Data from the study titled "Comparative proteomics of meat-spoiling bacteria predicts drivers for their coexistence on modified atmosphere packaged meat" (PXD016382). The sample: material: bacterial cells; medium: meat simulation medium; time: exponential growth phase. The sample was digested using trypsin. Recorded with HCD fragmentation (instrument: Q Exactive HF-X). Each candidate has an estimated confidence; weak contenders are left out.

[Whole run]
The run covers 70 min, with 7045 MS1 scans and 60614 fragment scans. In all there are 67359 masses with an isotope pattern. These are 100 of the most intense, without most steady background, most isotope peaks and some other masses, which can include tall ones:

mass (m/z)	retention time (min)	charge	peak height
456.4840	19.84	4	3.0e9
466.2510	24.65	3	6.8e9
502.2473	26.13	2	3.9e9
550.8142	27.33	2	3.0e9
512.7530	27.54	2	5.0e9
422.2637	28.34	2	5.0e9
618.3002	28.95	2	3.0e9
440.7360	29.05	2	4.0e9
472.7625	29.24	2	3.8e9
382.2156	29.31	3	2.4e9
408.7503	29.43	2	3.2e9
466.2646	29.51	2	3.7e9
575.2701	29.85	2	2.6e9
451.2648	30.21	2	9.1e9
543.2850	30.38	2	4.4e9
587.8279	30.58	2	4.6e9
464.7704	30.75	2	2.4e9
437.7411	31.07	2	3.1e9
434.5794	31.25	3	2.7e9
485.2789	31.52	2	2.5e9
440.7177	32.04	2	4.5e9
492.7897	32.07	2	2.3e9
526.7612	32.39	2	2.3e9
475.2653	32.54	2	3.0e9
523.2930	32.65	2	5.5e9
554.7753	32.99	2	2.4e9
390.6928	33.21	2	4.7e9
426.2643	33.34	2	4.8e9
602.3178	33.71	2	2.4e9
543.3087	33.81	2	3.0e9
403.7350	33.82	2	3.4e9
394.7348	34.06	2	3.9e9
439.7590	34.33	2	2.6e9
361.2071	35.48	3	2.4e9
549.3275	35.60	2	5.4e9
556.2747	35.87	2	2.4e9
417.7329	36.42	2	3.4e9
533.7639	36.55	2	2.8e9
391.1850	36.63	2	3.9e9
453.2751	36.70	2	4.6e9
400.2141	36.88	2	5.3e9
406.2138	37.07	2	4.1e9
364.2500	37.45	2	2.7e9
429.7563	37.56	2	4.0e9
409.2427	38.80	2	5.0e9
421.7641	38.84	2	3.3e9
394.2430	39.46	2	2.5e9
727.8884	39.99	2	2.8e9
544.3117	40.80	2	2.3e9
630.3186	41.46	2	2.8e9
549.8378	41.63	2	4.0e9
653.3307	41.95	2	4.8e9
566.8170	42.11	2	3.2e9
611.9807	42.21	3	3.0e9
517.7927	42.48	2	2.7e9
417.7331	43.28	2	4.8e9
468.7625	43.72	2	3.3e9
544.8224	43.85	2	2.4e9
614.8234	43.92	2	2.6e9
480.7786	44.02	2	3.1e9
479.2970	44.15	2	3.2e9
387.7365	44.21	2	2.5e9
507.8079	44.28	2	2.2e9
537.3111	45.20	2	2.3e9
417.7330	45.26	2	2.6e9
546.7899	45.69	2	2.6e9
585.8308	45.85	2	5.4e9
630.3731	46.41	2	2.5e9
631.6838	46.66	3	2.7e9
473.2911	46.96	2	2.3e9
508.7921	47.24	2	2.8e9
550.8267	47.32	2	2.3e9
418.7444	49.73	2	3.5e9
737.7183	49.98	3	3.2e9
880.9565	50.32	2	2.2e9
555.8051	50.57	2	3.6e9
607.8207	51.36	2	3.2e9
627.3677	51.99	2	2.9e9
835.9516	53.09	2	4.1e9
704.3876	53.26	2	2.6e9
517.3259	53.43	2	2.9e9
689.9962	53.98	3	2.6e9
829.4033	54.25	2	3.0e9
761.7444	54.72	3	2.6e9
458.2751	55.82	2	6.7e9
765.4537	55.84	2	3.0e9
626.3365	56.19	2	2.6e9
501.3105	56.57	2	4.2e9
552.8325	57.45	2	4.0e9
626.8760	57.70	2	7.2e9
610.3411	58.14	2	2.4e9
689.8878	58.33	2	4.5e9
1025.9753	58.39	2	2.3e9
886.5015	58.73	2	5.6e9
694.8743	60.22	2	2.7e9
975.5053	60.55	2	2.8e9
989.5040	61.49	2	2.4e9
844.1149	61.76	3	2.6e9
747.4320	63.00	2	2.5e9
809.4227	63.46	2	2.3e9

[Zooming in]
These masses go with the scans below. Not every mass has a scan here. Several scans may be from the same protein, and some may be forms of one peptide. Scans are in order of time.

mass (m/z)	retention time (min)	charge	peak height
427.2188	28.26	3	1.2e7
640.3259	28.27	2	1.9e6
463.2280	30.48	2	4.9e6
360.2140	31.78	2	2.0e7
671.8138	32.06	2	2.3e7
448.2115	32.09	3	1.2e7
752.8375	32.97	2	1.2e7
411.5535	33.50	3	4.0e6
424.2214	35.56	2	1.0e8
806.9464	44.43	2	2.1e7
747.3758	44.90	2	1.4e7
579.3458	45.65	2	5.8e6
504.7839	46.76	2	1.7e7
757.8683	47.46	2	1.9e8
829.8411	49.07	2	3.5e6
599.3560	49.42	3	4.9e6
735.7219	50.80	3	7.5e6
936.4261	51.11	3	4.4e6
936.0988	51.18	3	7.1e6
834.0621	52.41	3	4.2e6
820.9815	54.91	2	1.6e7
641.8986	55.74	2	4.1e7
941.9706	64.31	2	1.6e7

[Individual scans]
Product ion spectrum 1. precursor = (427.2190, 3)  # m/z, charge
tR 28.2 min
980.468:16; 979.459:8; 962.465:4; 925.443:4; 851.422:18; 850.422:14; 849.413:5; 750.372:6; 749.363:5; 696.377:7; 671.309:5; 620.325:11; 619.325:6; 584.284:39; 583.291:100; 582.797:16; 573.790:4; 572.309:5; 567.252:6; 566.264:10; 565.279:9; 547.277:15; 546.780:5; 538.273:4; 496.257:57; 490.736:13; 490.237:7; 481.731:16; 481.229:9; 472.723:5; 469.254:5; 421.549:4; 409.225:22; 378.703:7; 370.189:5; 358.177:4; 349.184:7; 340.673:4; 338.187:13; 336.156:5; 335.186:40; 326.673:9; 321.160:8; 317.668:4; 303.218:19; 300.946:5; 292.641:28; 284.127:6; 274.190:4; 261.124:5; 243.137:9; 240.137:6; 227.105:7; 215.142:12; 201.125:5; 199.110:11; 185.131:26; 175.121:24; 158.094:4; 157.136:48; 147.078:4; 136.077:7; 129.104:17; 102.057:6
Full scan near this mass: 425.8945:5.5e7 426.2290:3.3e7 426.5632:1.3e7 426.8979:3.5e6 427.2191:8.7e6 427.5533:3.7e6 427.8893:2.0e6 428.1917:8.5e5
Top hit: PEKNDLSSAYR
ID confidence: 99%
Competing matches: n/a
Protein: Metal homeostasis protein (C122C_1312, A0A9Q3SV95)
Peak assignments:
  583.291 y5
  496.257 y4
  292.641 b5++
  175.121 y1
  409.225 y3
  582.797 y10-H2O++
  338.187 y2
  199.110 a2
  566.264 b5-H2O
  565.279 y5-H2O
  321.160 y2-NH3
  136.077 imm(Y)
  349.184 b6++
  227.105 b2
  696.377 y6
  284.127 b5-NH3++
  102.057 imm(E)
  567.252 b5-NH3
  201.125 int LS
  925.443 y8
  358.177 int KND
  340.673 b6-NH3++
  158.094 y1-NH3

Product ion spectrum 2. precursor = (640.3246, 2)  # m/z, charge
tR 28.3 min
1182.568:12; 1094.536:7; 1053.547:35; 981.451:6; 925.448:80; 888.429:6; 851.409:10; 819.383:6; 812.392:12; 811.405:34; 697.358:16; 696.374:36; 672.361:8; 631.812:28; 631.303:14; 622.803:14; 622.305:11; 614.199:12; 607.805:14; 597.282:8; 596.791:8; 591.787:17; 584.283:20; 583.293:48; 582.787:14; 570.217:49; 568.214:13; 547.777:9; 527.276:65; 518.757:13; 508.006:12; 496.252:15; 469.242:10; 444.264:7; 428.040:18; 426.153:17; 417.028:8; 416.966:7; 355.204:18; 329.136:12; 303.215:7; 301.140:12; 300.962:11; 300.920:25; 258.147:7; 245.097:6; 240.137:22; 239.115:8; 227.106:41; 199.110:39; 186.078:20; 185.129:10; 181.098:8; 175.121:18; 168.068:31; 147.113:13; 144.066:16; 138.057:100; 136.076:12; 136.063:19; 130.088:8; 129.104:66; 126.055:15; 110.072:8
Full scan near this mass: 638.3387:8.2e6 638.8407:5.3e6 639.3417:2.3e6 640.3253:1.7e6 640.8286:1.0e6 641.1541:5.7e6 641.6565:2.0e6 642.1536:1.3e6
Same neutral mass as scan 1, at another charge and at about the same time. The peaks in common include scan 1's b2, y1, y4, y5, y6 and y8.
Top hit: PEKNDLSSAYR
ID confidence: 99%
Competing matches: n/a
Protein: Metal homeostasis protein (C122C_1312, A0A9Q3SV95)
Peak assignments:
  925.448 y8
  527.276 y9++
  583.293 y5
  227.106 b2
  199.110 a2
  696.374 y6
  1053.547 y9
  811.405 y7
  631.812 precursor-NH3++
  240.137 int EK-H2O
  584.283 b5
  355.204 b3
  175.121 y1
  591.787 y10++
  697.358 b6
  496.252 y4
  582.787 y10-H2O++
  518.757 y9-NH3++
  1182.568 y10
  136.076 imm(Y)
  469.242 b4
  258.147 int EK

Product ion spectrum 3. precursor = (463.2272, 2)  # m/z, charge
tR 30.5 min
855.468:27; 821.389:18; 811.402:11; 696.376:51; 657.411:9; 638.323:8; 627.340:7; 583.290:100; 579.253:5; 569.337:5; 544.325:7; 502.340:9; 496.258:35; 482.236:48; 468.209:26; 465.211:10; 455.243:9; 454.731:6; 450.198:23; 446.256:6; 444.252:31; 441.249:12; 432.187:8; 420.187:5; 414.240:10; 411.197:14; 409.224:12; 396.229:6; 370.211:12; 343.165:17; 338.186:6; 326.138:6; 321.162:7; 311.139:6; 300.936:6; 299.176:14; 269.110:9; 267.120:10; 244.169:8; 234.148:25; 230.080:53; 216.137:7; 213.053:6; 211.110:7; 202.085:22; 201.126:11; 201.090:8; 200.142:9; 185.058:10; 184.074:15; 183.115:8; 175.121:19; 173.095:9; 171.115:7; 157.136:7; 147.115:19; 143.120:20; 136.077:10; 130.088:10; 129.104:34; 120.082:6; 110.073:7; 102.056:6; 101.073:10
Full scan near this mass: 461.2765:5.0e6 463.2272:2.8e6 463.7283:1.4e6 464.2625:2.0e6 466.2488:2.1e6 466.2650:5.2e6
Against scan 2, the neutral mass is about 354.19 Da lighter. Recurring here: scan 2's y1, y4, y5, y6 and y7. Moved by the same mass: scan 2's b6 to 343.165 (b3 here).
Top hit: NDLSSAYR
ID confidence: 99%
Competing matches: n/a
Protein: Metal homeostasis protein (C122C_1312, A0A9Q3SV95)
Peak assignments:
  583.290 y5
  230.080 b2
  696.376 y6
  496.258 y4
  202.085 a2
  175.121 y1
  343.165 b3
  409.224 y3
  811.402 y7
  136.077 imm(Y)
  321.162 y2-NH3
  213.053 b2-NH3
  338.186 y2
  326.138 b3-NH3

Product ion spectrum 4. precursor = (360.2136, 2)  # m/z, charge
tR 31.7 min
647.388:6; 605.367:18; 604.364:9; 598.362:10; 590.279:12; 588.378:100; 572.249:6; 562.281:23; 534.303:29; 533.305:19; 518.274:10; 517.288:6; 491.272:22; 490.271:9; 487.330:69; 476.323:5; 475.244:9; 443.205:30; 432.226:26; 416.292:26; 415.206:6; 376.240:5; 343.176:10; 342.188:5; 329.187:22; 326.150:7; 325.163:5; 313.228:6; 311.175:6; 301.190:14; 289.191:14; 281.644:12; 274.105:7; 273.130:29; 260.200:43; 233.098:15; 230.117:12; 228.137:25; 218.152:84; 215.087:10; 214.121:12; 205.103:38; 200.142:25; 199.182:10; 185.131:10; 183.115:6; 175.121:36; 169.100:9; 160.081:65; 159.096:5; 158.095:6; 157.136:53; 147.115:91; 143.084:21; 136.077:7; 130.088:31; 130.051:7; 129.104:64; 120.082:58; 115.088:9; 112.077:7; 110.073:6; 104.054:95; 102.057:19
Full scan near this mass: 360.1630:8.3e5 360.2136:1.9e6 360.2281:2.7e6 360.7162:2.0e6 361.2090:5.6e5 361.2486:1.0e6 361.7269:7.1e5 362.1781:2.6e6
Top hit: MTAGVIK
ID confidence: 90%
Competing matches: n/a
Protein: NUDIX hydrolase (KIJ12_02230, A0A9Q3SW95)
Peak assignments:
  588.378 y6
  104.054 imm(M)
  147.115 y1
  487.330 y5
  129.104 y1-H2O
  260.200 y2
  205.103 a2
  130.088 y1-NH3
  416.292 y4
  228.137 int AGV
  329.187 int TAGV
  233.098 b2
  230.117 int TAG
  215.087 b2-H2O

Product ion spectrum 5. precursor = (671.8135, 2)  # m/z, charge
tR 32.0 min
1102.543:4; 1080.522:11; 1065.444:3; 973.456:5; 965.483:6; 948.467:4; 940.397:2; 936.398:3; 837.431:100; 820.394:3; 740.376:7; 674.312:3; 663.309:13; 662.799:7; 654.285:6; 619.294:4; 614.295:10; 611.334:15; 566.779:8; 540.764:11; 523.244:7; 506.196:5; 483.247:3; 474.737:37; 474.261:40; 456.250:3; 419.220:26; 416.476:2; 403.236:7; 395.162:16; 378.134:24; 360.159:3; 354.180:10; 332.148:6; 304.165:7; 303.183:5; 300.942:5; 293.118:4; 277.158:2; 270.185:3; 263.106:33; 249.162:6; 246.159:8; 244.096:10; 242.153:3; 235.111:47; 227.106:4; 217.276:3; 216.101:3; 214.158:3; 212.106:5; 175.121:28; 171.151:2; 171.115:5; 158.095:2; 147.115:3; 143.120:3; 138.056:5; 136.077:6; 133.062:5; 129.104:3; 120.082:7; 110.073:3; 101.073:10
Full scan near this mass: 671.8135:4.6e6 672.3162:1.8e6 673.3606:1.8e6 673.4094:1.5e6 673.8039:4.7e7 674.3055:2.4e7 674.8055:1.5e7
Top hit: DFDQPEHAVER
ID confidence: 99%
Competing matches: n/a
Protein: NUDIX hydrolase (KIJ12_02230, A0A9Q3SW95)
Peak assignments:
  837.431 y7
  235.111 a2
  474.737 y8-NH3++
  263.106 b2
  175.121 y1
  419.220 y7++
  378.134 b3
  611.334 y5
  540.764 y9++
  1080.522 y9
  244.096 int DQ
  101.073 imm(Q)
  614.295 y10++
  740.376 y6
  304.165 y2
  403.236 y3
  120.082 imm(F)
  965.483 y8
  171.115 int AV
  506.196 b4
  227.106 int PE
  948.467 y8-NH3
  483.247 y8++
  110.073 imm(H)
  143.120 int AV-CO
  216.101 int DQ-CO
  940.397 b8
  158.095 y1-NH3

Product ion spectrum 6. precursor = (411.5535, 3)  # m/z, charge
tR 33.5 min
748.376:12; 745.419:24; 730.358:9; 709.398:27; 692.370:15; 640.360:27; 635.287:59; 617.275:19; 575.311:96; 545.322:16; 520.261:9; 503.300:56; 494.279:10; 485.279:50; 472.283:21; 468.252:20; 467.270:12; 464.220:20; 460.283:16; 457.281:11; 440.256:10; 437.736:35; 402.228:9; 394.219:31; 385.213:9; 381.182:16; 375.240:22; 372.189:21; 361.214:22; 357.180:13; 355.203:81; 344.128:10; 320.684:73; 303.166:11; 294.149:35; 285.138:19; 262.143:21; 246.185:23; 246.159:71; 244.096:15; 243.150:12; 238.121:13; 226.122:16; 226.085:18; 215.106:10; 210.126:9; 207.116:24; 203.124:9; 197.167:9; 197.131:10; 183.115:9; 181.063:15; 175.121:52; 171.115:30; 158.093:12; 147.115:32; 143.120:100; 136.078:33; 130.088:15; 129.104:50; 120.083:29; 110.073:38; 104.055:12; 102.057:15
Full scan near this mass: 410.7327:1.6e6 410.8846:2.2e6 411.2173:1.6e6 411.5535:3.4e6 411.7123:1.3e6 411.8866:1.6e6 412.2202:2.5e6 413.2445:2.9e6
Top hit: none found

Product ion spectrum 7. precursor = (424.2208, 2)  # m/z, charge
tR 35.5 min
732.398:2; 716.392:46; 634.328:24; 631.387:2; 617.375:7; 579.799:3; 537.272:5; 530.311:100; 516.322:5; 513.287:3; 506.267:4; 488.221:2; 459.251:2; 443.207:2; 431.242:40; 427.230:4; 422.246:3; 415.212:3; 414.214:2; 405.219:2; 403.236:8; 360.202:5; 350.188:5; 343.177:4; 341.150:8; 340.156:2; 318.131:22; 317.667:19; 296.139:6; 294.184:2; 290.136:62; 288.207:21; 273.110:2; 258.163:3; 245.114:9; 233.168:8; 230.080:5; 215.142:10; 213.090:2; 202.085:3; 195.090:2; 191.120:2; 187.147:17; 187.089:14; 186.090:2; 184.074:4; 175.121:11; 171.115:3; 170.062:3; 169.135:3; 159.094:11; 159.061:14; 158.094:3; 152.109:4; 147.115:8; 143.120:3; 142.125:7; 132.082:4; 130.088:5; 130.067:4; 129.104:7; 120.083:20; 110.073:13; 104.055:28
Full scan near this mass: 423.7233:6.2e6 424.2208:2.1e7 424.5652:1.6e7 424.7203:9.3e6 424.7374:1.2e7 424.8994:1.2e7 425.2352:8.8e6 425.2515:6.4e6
Top hit: MWVANAR
ID confidence: 99%
Competing matches: n/a
Protein: LysM peptidoglycan-binding domain-containing protein (C122C_0532, A0A9Q3SY70)
Peak assignments:
  530.311 y5
  290.136 a2
  716.392 y6
  431.242 y4
  104.055 imm(M)
  318.131 b2
  175.121 y1
  159.094 imm(W)
  360.202 y3
  350.188 y6-NH3++
  343.177 y3-NH3
  143.120 int VA-CO
  513.287 y5-NH3
  415.212 precursor-H2O++
  158.094 y1-NH3
  171.115 int VA
  414.214 y4-NH3
  186.090 int AN

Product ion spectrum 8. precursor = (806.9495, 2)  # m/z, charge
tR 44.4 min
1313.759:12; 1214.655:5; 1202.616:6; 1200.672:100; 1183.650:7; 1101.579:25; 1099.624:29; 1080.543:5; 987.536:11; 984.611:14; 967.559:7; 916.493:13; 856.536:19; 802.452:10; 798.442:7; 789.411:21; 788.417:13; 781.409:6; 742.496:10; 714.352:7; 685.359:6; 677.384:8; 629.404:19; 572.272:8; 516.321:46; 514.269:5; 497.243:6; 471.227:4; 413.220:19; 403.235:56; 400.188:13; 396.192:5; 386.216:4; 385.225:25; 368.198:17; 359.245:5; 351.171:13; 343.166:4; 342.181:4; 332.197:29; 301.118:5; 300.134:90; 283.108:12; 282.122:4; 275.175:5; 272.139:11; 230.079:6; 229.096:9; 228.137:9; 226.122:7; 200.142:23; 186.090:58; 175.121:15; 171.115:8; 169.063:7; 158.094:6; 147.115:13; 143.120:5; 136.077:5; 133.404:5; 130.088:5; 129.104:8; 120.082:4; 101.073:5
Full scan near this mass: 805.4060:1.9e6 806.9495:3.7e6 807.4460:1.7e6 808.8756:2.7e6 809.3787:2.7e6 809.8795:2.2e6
Top hit: ANNITDQNLIIAGQK
ID confidence: 99%
Competing matches: n/a
Protein: LysM peptidoglycan-binding domain-containing protein (C122C_0532, A0A9Q3SY70)
Peak assignments:
  1200.672 y11
  300.134 b3
  186.090 b2
  403.235 y4
  516.321 y5
  1099.624 y10
  332.197 y3
  385.225 y4-H2O
  200.142 int NI-CO
  629.404 y6
  856.536 y8
  413.220 b4
  147.115 y1
  1313.759 y12
  283.108 b3-NH3
  272.139 a3
  742.496 y7
  228.137 int NI
  229.096 int NN
  129.104 y1-H2O
  1183.650 y11-NH3
  169.063 b2-NH3
  158.094 a2
  497.243 b5-NH3
  396.192 b4-NH3
  514.269 b5
  1080.543 b10-NH3
  101.073 imm(Q)
  130.088 y1-NH3
  275.175 y2
  471.227 int DQNL
  342.181 int NNI
  282.122 b3-H2O

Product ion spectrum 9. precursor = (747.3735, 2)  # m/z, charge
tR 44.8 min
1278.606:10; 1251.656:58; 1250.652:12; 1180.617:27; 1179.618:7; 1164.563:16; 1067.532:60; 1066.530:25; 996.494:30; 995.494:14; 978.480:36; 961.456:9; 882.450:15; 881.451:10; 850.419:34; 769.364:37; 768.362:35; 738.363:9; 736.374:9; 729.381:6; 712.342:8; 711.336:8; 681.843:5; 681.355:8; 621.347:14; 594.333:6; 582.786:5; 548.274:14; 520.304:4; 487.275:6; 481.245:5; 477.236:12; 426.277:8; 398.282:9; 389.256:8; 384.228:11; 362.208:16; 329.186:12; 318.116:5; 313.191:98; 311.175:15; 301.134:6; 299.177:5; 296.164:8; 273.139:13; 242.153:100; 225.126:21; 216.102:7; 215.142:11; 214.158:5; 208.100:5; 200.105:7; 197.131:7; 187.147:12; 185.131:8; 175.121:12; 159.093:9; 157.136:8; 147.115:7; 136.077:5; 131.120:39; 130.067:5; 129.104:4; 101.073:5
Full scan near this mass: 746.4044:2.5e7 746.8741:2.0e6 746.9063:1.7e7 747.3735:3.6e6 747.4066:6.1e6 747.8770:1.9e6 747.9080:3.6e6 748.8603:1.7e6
Top hit: ITNWQNDTMTIR at M+1
ID confidence: 99%
Competing matches: n/a
Protein: N-acetyl-L,L-diaminopimelate deacetylase (C122C_0366, A0ABP2B2K4)
Peak assignments:
  978.480 y8
  850.419 y7
  1164.563 y9
  311.175 b3-H2O
  621.347 y5
  187.147 a2
  175.121 y1
  329.186 b3
  215.142 b2
  1278.606 y10
  159.093 imm(W)
  736.374 y6
  738.363 precursor-NH3++
  961.456 y8-NH3
  389.256 y3
  197.131 b2-H2O
  582.786 y9++
  101.073 imm(Q)

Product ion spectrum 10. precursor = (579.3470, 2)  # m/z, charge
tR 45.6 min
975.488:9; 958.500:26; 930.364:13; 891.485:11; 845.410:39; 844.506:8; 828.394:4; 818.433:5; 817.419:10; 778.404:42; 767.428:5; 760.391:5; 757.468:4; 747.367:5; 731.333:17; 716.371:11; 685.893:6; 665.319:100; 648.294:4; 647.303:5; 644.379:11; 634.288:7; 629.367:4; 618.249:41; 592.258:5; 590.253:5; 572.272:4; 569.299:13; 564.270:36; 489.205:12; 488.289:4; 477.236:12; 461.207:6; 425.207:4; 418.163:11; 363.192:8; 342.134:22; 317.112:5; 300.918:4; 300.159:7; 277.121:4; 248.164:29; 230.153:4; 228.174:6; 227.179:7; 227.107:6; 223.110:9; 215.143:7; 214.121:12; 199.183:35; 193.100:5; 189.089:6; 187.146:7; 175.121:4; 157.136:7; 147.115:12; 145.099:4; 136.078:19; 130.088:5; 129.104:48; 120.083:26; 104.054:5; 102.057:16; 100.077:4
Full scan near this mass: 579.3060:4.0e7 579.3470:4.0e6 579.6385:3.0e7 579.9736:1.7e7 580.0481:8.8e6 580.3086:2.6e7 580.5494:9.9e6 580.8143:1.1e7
Top hit: GGVVSIGVINGGK at M+1
ID confidence: 70%
Competing matches: n/a
Protein: N-acetyl-L,L-diaminopimelate deacetylase (C122C_0366, A0ABP2B2K4), if the peptide is right
Peak assignments:
  129.104 y1-H2O
  214.121 b3
  147.115 y1
  644.379 y7
  844.506 y9
  130.088 y1-NH3
  488.289 y5
  757.468 y8

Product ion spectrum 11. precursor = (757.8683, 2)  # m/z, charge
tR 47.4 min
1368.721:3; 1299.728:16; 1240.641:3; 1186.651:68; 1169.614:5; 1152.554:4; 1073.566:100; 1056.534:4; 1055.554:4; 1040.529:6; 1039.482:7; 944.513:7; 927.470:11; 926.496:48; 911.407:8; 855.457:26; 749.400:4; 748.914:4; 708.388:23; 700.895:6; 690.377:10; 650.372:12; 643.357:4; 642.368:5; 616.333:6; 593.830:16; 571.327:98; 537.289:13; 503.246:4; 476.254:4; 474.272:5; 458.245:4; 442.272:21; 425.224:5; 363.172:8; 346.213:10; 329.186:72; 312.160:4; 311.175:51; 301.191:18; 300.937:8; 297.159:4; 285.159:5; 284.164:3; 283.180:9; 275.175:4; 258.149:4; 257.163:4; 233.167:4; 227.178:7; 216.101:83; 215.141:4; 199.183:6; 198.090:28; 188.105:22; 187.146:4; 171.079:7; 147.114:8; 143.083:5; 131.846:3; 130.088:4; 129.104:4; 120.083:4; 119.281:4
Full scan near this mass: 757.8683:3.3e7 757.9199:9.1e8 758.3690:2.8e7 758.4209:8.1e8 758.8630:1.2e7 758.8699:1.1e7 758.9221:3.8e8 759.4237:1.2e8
Top hit: not identified

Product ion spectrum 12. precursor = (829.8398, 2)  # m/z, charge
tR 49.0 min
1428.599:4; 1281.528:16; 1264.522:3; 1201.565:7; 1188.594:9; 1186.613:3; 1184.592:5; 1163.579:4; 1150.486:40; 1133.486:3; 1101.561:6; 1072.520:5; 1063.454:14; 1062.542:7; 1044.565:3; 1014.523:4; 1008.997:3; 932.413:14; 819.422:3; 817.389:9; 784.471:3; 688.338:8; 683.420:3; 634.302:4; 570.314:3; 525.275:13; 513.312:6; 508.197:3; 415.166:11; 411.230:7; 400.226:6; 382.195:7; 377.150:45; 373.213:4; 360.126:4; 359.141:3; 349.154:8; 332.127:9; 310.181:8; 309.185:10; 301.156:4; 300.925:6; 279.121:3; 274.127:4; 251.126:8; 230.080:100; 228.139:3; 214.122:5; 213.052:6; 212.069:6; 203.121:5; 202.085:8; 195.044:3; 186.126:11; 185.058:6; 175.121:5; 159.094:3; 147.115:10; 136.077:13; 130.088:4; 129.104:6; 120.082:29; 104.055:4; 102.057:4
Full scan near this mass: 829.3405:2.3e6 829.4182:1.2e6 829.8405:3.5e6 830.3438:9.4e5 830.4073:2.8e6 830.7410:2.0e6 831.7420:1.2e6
Top hit: DNFMSMDEYNTYK at M+1
ID confidence: 99%
Competing matches: n/a
Protein: LysM peptidoglycan-binding domain-containing protein (C122C_0532, A0A9Q3SY70)
Peak assignments:
  230.080 b2
  377.150 b3
  1150.486 y9
  120.082 imm(F)
  1281.528 y10
  932.413 y7
  1063.454 y8
  136.077 imm(Y)
  525.275 y4
  147.115 y1
  817.389 y6
  310.181 y2
  688.338 y5
  251.126 int FM-CO
  349.154 a3
  202.085 a2
  411.230 y3
  212.069 b2-H2O
  213.052 b2-NH3
  129.104 y1-H2O
  360.126 b3-NH3
  104.055 imm(M)
  1428.599 y11
  130.088 y1-NH3
  102.057 imm(E)
  508.197 b4
  279.121 int FM
  359.141 b3-H2O

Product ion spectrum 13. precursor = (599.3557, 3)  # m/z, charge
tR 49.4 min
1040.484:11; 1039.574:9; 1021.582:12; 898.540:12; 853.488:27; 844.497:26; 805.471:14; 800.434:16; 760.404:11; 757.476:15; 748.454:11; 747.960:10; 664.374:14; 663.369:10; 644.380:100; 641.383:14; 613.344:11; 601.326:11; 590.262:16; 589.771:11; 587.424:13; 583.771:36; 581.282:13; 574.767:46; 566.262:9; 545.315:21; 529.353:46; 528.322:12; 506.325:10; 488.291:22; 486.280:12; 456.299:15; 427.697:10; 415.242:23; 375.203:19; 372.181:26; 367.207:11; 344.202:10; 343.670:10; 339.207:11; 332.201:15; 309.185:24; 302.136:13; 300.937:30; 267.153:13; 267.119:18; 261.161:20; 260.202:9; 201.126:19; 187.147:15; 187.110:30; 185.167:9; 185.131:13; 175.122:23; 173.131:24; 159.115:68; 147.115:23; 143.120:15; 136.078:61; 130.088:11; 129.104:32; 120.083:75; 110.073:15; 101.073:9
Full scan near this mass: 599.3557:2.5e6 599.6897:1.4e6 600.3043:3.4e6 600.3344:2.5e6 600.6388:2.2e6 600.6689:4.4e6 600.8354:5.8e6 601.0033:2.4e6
Top hit: SVDPIKGGVVSIGVINGGK
ID confidence: 99%
Competing matches: n/a
Protein: N-acetyl-L,L-diaminopimelate deacetylase (C122C_0366, A0ABP2B2K4)
Peak assignments:
  644.380 y7
  159.115 a2
  129.104 y1-H2O
  187.110 b2
  853.488 b9
  844.497 y9
  147.115 y1
  488.291 y5
  261.161 y3
  375.203 y4
  757.476 y8
  805.471 y17++
  302.136 b3
  1021.582 b11-H2O
  130.088 y1-NH3
  747.960 y16++
  1039.574 b11

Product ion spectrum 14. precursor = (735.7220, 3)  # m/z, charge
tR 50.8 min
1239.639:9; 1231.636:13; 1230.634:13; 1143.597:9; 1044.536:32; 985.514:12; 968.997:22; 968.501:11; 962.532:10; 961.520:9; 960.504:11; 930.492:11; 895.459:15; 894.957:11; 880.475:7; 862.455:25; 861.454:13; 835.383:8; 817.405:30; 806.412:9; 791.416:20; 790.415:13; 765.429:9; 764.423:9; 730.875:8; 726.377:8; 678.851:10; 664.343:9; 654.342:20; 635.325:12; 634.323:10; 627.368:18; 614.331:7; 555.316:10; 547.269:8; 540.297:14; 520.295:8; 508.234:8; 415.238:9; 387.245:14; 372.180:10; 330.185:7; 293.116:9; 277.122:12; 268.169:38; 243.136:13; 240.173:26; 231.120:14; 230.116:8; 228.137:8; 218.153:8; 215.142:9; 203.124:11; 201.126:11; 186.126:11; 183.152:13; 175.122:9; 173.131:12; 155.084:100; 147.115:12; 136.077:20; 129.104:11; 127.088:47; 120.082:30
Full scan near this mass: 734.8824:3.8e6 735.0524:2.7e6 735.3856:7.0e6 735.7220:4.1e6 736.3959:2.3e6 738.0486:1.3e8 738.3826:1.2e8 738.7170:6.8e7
Top hit: GPIFSIETQSVNLYNGHQAK at M+2
ID confidence: 98%
Competing matches: n/a
Protein: NUDIX hydrolase (KIJ12_02230, A0A9Q3SW95)
Peak assignments:
  155.084 b2
  127.088 a2
  268.169 b3
  1044.536 y9
  817.405 y7
  120.082 imm(F)
  240.173 a3
  968.997 y17++ M+1
  654.342 y6
  136.077 imm(Y)
  895.459 y16++ M+1
  387.245 a4
  540.297 y5
  1231.636 y11 M+1
  1230.634 y11
  243.136 int IE
  147.115 y1
  201.126 y2-NH3
  968.501 y17++
  894.957 y16++
  129.104 y1-H2O
  930.492 y8
  215.142 int IE-CO
  415.238 b4
  1143.597 y10
  230.116 int TQ
  218.153 y2
  228.137 int NL

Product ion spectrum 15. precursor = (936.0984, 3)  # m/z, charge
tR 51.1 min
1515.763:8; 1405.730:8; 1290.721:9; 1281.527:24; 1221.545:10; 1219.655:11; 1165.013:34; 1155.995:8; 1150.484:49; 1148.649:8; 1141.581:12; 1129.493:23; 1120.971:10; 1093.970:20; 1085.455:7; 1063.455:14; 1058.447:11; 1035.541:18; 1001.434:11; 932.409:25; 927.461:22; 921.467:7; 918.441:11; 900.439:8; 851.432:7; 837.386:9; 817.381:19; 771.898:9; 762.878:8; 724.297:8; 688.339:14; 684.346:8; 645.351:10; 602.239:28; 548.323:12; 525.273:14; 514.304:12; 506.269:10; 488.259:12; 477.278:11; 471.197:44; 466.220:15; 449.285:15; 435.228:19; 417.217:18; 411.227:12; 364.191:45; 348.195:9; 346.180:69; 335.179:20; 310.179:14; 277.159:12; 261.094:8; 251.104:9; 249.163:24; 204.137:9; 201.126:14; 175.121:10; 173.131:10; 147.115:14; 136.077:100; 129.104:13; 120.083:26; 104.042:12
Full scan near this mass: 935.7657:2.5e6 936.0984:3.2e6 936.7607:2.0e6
Top hit: LSYIAAADTNKDNFMSMDEYNTYK at M+1
ID confidence: 99%
Competing matches: n/a
Protein: LysM peptidoglycan-binding domain-containing protein (C122C_0532, A0A9Q3SY70)
Peak assignments:
  136.077 imm(Y)
  346.180 b3-H2O
  1150.484 y9
  364.191 b3
  1165.013 y20++
  120.083 imm(F)
  932.409 y7
  249.163 int YI-CO
  1281.527 y10
  1129.493 y19++
  1093.970 y18++
  817.381 y6
  435.228 int SYIA
  525.273 y4
  688.339 y5
  147.115 y1
  201.126 b2
  310.179 y2
  1063.455 y8
  129.104 y1-H2O
  411.227 y3
  277.159 int YI
  1058.447 y17++
  477.278 b4
  1120.971 y19-NH3++
  173.131 a2
  1221.545 y21++
  251.104 int SY
  348.195 int YIA
  762.878 b14++
  1155.995 y20-H2O++
  1085.455 y18-NH3++

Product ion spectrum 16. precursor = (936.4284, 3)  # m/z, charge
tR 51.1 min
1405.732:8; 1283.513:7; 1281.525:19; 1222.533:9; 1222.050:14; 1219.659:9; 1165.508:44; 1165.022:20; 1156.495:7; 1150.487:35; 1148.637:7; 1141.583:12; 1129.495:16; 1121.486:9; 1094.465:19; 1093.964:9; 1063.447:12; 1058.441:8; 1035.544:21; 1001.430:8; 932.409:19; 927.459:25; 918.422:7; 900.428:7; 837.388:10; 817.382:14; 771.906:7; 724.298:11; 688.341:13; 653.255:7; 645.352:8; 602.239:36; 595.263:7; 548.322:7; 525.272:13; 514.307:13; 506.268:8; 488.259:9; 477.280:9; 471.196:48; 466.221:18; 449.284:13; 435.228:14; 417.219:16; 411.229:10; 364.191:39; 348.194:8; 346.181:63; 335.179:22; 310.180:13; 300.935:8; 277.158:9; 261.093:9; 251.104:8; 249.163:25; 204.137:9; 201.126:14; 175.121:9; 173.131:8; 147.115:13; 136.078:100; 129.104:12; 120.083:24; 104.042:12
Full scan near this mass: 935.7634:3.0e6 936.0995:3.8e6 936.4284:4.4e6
Top hit: LSYIAAADTN[+0.9840]KDNFMSMDEYNTYK at M+1
ID confidence: 40%
Competing matches: LSYIAAADTNKDN[+0.9840]FMSMDEYNTYK at M+1 (confidence 35%); LSYIAAADTNKDNFMSMDEYNTYK at M+2 (confidence 15%)
The extra dalton could be deamidation or an isotope peak.
Protein: LysM peptidoglycan-binding domain-containing protein (C122C_0532, A0A9Q3SY70)
Peak assignments under the best match:
  136.078 imm(Y)
  346.181 b3-H2O
  1165.508 y20++
  364.191 b3
  1150.487 y9
  249.163 int YI-CO
  120.083 imm(F)
  932.409 y7
  1094.465 y18++
  1281.525 y10
  201.126 b2
  817.382 y6
  1222.050 y21++
  435.228 int SYIA
  310.180 y2
  449.284 a4
  147.115 y1
  688.341 y5
  525.272 y4
  129.104 y1-H2O
  1063.447 y8
  411.229 y3
  277.158 int YI
  477.280 b4
  348.194 int YIA
  251.104 int SY
  1001.430 y16++
  173.131 a2
  548.322 b5
  1156.495 y20-H2O++

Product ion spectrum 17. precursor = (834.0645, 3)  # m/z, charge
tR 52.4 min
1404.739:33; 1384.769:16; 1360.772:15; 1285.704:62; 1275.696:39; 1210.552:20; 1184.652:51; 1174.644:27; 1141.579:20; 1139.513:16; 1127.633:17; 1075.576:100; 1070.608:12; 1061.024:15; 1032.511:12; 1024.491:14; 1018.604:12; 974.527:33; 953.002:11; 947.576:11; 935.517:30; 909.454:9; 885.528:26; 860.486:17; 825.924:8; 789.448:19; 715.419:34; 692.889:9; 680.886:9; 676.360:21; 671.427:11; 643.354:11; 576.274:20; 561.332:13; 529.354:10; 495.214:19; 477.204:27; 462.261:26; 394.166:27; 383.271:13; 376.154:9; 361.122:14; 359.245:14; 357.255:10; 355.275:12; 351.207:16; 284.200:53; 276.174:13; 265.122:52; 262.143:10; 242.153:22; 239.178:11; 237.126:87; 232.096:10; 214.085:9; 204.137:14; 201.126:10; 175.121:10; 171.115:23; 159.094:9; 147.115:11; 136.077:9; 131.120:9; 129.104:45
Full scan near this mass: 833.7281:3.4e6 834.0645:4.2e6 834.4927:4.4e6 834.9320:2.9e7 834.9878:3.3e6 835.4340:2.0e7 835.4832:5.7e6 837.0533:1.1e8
Top hit: no peptide assigned

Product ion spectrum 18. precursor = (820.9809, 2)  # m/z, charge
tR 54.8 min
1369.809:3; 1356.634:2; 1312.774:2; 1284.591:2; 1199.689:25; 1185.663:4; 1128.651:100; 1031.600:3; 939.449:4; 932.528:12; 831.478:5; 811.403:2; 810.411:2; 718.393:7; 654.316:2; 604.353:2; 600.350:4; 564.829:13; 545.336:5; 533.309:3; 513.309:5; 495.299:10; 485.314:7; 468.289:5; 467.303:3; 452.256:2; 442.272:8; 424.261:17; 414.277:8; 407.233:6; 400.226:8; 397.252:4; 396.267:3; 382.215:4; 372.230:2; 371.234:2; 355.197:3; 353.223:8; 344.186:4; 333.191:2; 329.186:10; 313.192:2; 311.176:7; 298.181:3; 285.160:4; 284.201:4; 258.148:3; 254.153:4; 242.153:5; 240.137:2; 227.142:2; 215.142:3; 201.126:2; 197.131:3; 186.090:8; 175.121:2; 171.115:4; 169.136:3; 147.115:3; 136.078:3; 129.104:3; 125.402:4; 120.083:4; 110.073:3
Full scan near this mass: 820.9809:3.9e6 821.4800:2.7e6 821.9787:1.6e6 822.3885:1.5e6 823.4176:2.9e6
Top hit: ASLGLAPVTLNASLSAR
ID confidence: 99%
Competing matches: n/a
Protein: LysM peptidoglycan-binding domain-containing protein (C122C_0532, A0A9Q3SY70)
Peak assignments:
  1128.651 y11
  1199.689 y12
  424.261 b5-H2O
  564.829 y11++
  932.528 y9
  495.299 b6-H2O
  329.186 b4
  414.277 a5
  186.090 int NA
  400.226 int TLNA
  442.272 b5
  718.393 y7
  485.314 a6
  311.176 b4-H2O
  407.233 y8-H2O++
  242.153 int GLA
  513.309 b6
  831.478 y8
  600.350 y12++
  254.153 b3-H2O
  284.201 int LGL
  171.115 int LG
  197.131 int PV
  215.142 int TL
  169.136 int PV-CO
  533.309 y5
  1031.600 y10
  258.148 int SLG
  298.181 int PVT
  201.126 int SL
  333.191 y3
  1312.774 y13
  371.234 int SLGL
  604.353 y6
  175.121 y1
  240.137 int SLG-H2O

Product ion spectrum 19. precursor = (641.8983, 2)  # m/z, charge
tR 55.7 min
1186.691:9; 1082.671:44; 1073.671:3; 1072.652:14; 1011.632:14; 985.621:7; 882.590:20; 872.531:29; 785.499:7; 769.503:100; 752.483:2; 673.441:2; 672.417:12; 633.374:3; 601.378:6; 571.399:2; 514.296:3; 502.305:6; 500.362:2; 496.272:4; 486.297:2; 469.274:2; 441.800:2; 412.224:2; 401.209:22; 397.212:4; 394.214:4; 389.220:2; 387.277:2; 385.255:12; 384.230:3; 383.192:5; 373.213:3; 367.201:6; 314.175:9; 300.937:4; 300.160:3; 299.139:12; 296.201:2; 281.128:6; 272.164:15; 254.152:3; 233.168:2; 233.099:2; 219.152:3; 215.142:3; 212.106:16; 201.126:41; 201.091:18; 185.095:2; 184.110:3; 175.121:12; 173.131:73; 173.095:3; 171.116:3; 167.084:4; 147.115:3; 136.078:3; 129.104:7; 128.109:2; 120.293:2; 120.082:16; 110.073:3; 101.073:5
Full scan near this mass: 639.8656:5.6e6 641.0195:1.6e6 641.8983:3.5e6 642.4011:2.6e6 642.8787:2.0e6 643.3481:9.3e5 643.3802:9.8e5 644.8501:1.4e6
Top hit: TVAELPTAILVR
ID confidence: 99%
Competing matches: n/a
Protein: N-acetyl-L,L-diaminopimelate deacetylase (C122C_0366, A0ABP2B2K4)
Peak assignments:
  769.503 y7
  173.131 a2
  1082.671 y10
  201.126 b2
  401.209 b4
  882.590 y8
  201.091 int AE
  272.164 b3
  1011.632 y9
  175.121 y1
  385.255 y7++
  314.175 int AEL
  254.152 b3-H2O
  171.116 int VA
  300.160 int VAE
  373.213 a4
  173.095 int TA
  514.296 b5
  486.297 a5
  387.277 y3
  441.800 y8++
  571.399 y5
  752.483 y7-NH3
  500.362 y4

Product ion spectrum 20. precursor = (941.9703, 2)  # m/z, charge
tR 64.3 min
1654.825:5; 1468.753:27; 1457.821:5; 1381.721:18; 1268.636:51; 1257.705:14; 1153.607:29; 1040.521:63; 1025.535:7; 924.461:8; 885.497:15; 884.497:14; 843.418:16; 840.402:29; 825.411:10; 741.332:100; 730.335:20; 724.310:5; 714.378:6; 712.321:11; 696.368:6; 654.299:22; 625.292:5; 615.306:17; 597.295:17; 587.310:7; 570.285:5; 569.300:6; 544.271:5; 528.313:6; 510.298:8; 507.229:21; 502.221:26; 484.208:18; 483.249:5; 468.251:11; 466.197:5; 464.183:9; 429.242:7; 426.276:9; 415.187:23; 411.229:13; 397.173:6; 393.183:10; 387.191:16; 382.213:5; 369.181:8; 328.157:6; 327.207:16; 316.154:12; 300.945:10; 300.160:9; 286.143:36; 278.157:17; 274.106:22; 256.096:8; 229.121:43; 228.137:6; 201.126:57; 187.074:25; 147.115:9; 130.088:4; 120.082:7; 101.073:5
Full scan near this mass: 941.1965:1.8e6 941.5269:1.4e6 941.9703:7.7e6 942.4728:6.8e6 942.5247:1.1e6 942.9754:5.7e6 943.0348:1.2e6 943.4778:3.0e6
Top hit: DLGESLDLVTVSFNDMK
ID confidence: 99%
Competing matches: n/a
Protein: NUDIX hydrolase (KIJ12_02230, A0A9Q3SW95)
Peak assignments:
  741.332 y6
  1040.521 y9
  201.126 a2
  1268.636 y11
  229.121 b2
  286.143 b3
  840.402 y7
  1153.607 y10
  1468.753 y13
  502.221 b5
  187.074 int GE
  415.187 b4
  654.299 y5
  274.106 int GES
  507.229 y4
  730.335 b7
  484.208 b5-H2O
  1381.721 y12
  278.157 y2
  615.306 b6
  597.295 b6-H2O
  843.418 b8
  387.191 a4
  316.154 int SLD
  712.321 b7-H2O
  393.183 y3
  825.411 b8-H2O
  464.183 int SFND
  300.160 int LGE
  147.115 y1
  256.096 int GES-H2O
  429.242 int SLDL
  120.082 imm(F)
  587.310 a6
  1025.535 b10-H2O
  397.173 b4-H2O
  1654.825 y15
  724.310 y6-NH3
  130.088 y1-NH3

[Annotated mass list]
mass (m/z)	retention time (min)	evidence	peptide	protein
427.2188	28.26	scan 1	PEKNDLSSAYR	Metal homeostasis protein (A0A9Q3SV95)
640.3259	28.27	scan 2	PEKNDLSSAYR	Metal homeostasis protein (A0A9Q3SV95)
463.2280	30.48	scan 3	NDLSSAYR	Metal homeostasis protein (A0A9Q3SV95)
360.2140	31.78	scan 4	MTAGVIK	NUDIX hydrolase (A0A9Q3SW95)
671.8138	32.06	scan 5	DFDQPEHAVER	NUDIX hydrolase (A0A9Q3SW95)
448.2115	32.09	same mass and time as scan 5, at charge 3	DFDQPEHAVER	NUDIX hydrolase (A0A9Q3SW95)
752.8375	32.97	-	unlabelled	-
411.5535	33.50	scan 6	unlabelled	-
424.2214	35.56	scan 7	MWVANAR	LysM peptidoglycan-binding domain-containing protein (A0A9Q3SY70)
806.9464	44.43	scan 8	ANNITDQNLIIAGQK	LysM peptidoglycan-binding domain-containing protein (A0A9Q3SY70)
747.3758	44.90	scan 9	ITNWQNDTMTIR at M+1	N-acetyl-L,L-diaminopimelate deacetylase (A0ABP2B2K4)
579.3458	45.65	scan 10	GGVVSIGVINGGK at M+1 (uncertain)	N-acetyl-L,L-diaminopimelate deacetylase (A0ABP2B2K4), if the peptide is right
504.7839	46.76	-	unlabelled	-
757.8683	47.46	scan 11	unlabelled	-
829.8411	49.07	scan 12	DNFMSMDEYNTYK at M+1	LysM peptidoglycan-binding domain-containing protein (A0A9Q3SY70)
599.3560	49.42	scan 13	SVDPIKGGVVSIGVINGGK	N-acetyl-L,L-diaminopimelate deacetylase (A0ABP2B2K4)
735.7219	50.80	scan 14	GPIFSIETQSVNLYNGHQAK at M+2	NUDIX hydrolase (A0A9Q3SW95)
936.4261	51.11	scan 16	LSYIAAADTN[+0.9840]KDNFMSMDEYNTYK at M+1 (uncertain)	LysM peptidoglycan-binding domain-containing protein (A0A9Q3SY70)
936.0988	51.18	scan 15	LSYIAAADTNKDNFMSMDEYNTYK at M+1	LysM peptidoglycan-binding domain-containing protein (A0A9Q3SY70)
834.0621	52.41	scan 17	unlabelled	-
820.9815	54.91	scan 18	ASLGLAPVTLNASLSAR	LysM peptidoglycan-binding domain-containing protein (A0A9Q3SY70)
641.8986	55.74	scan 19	TVAELPTAILVR	N-acetyl-L,L-diaminopimelate deacetylase (A0ABP2B2K4)
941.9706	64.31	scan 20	DLGESLDLVTVSFNDMK	NUDIX hydrolase (A0A9Q3SW95)

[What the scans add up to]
- Scans 1, 2 and 3: 2 peptides of Metal homeostasis protein (C122C_1312, A0A9Q3SV95). These scans cover residues 2-12 of its 40 residues.
- Scans 4, 5, 14 and 20: 4 peptides of NUDIX hydrolase (KIJ12_02230, A0A9Q3SW95). These scans cover residues 16-35, 82-92, 100-106 and 142-158 of its 183 residues.
- Scans 7, 8, 12, 15, 16 and 18: 5 peptides of LysM peptidoglycan-binding domain-containing protein (C122C_0532, A0A9Q3SY70). These scans cover residues 56-70, 159-182, 239-255 and 311-317 of its 339 residues.
- Scans 9, 13 and 19: 3 peptides of N-acetyl-L,L-diaminopimelate deacetylase (C122C_0366, A0ABP2B2K4). These scans cover residues 37-60 and 223-241 of its 383 residues. Scan 10 may belong here too.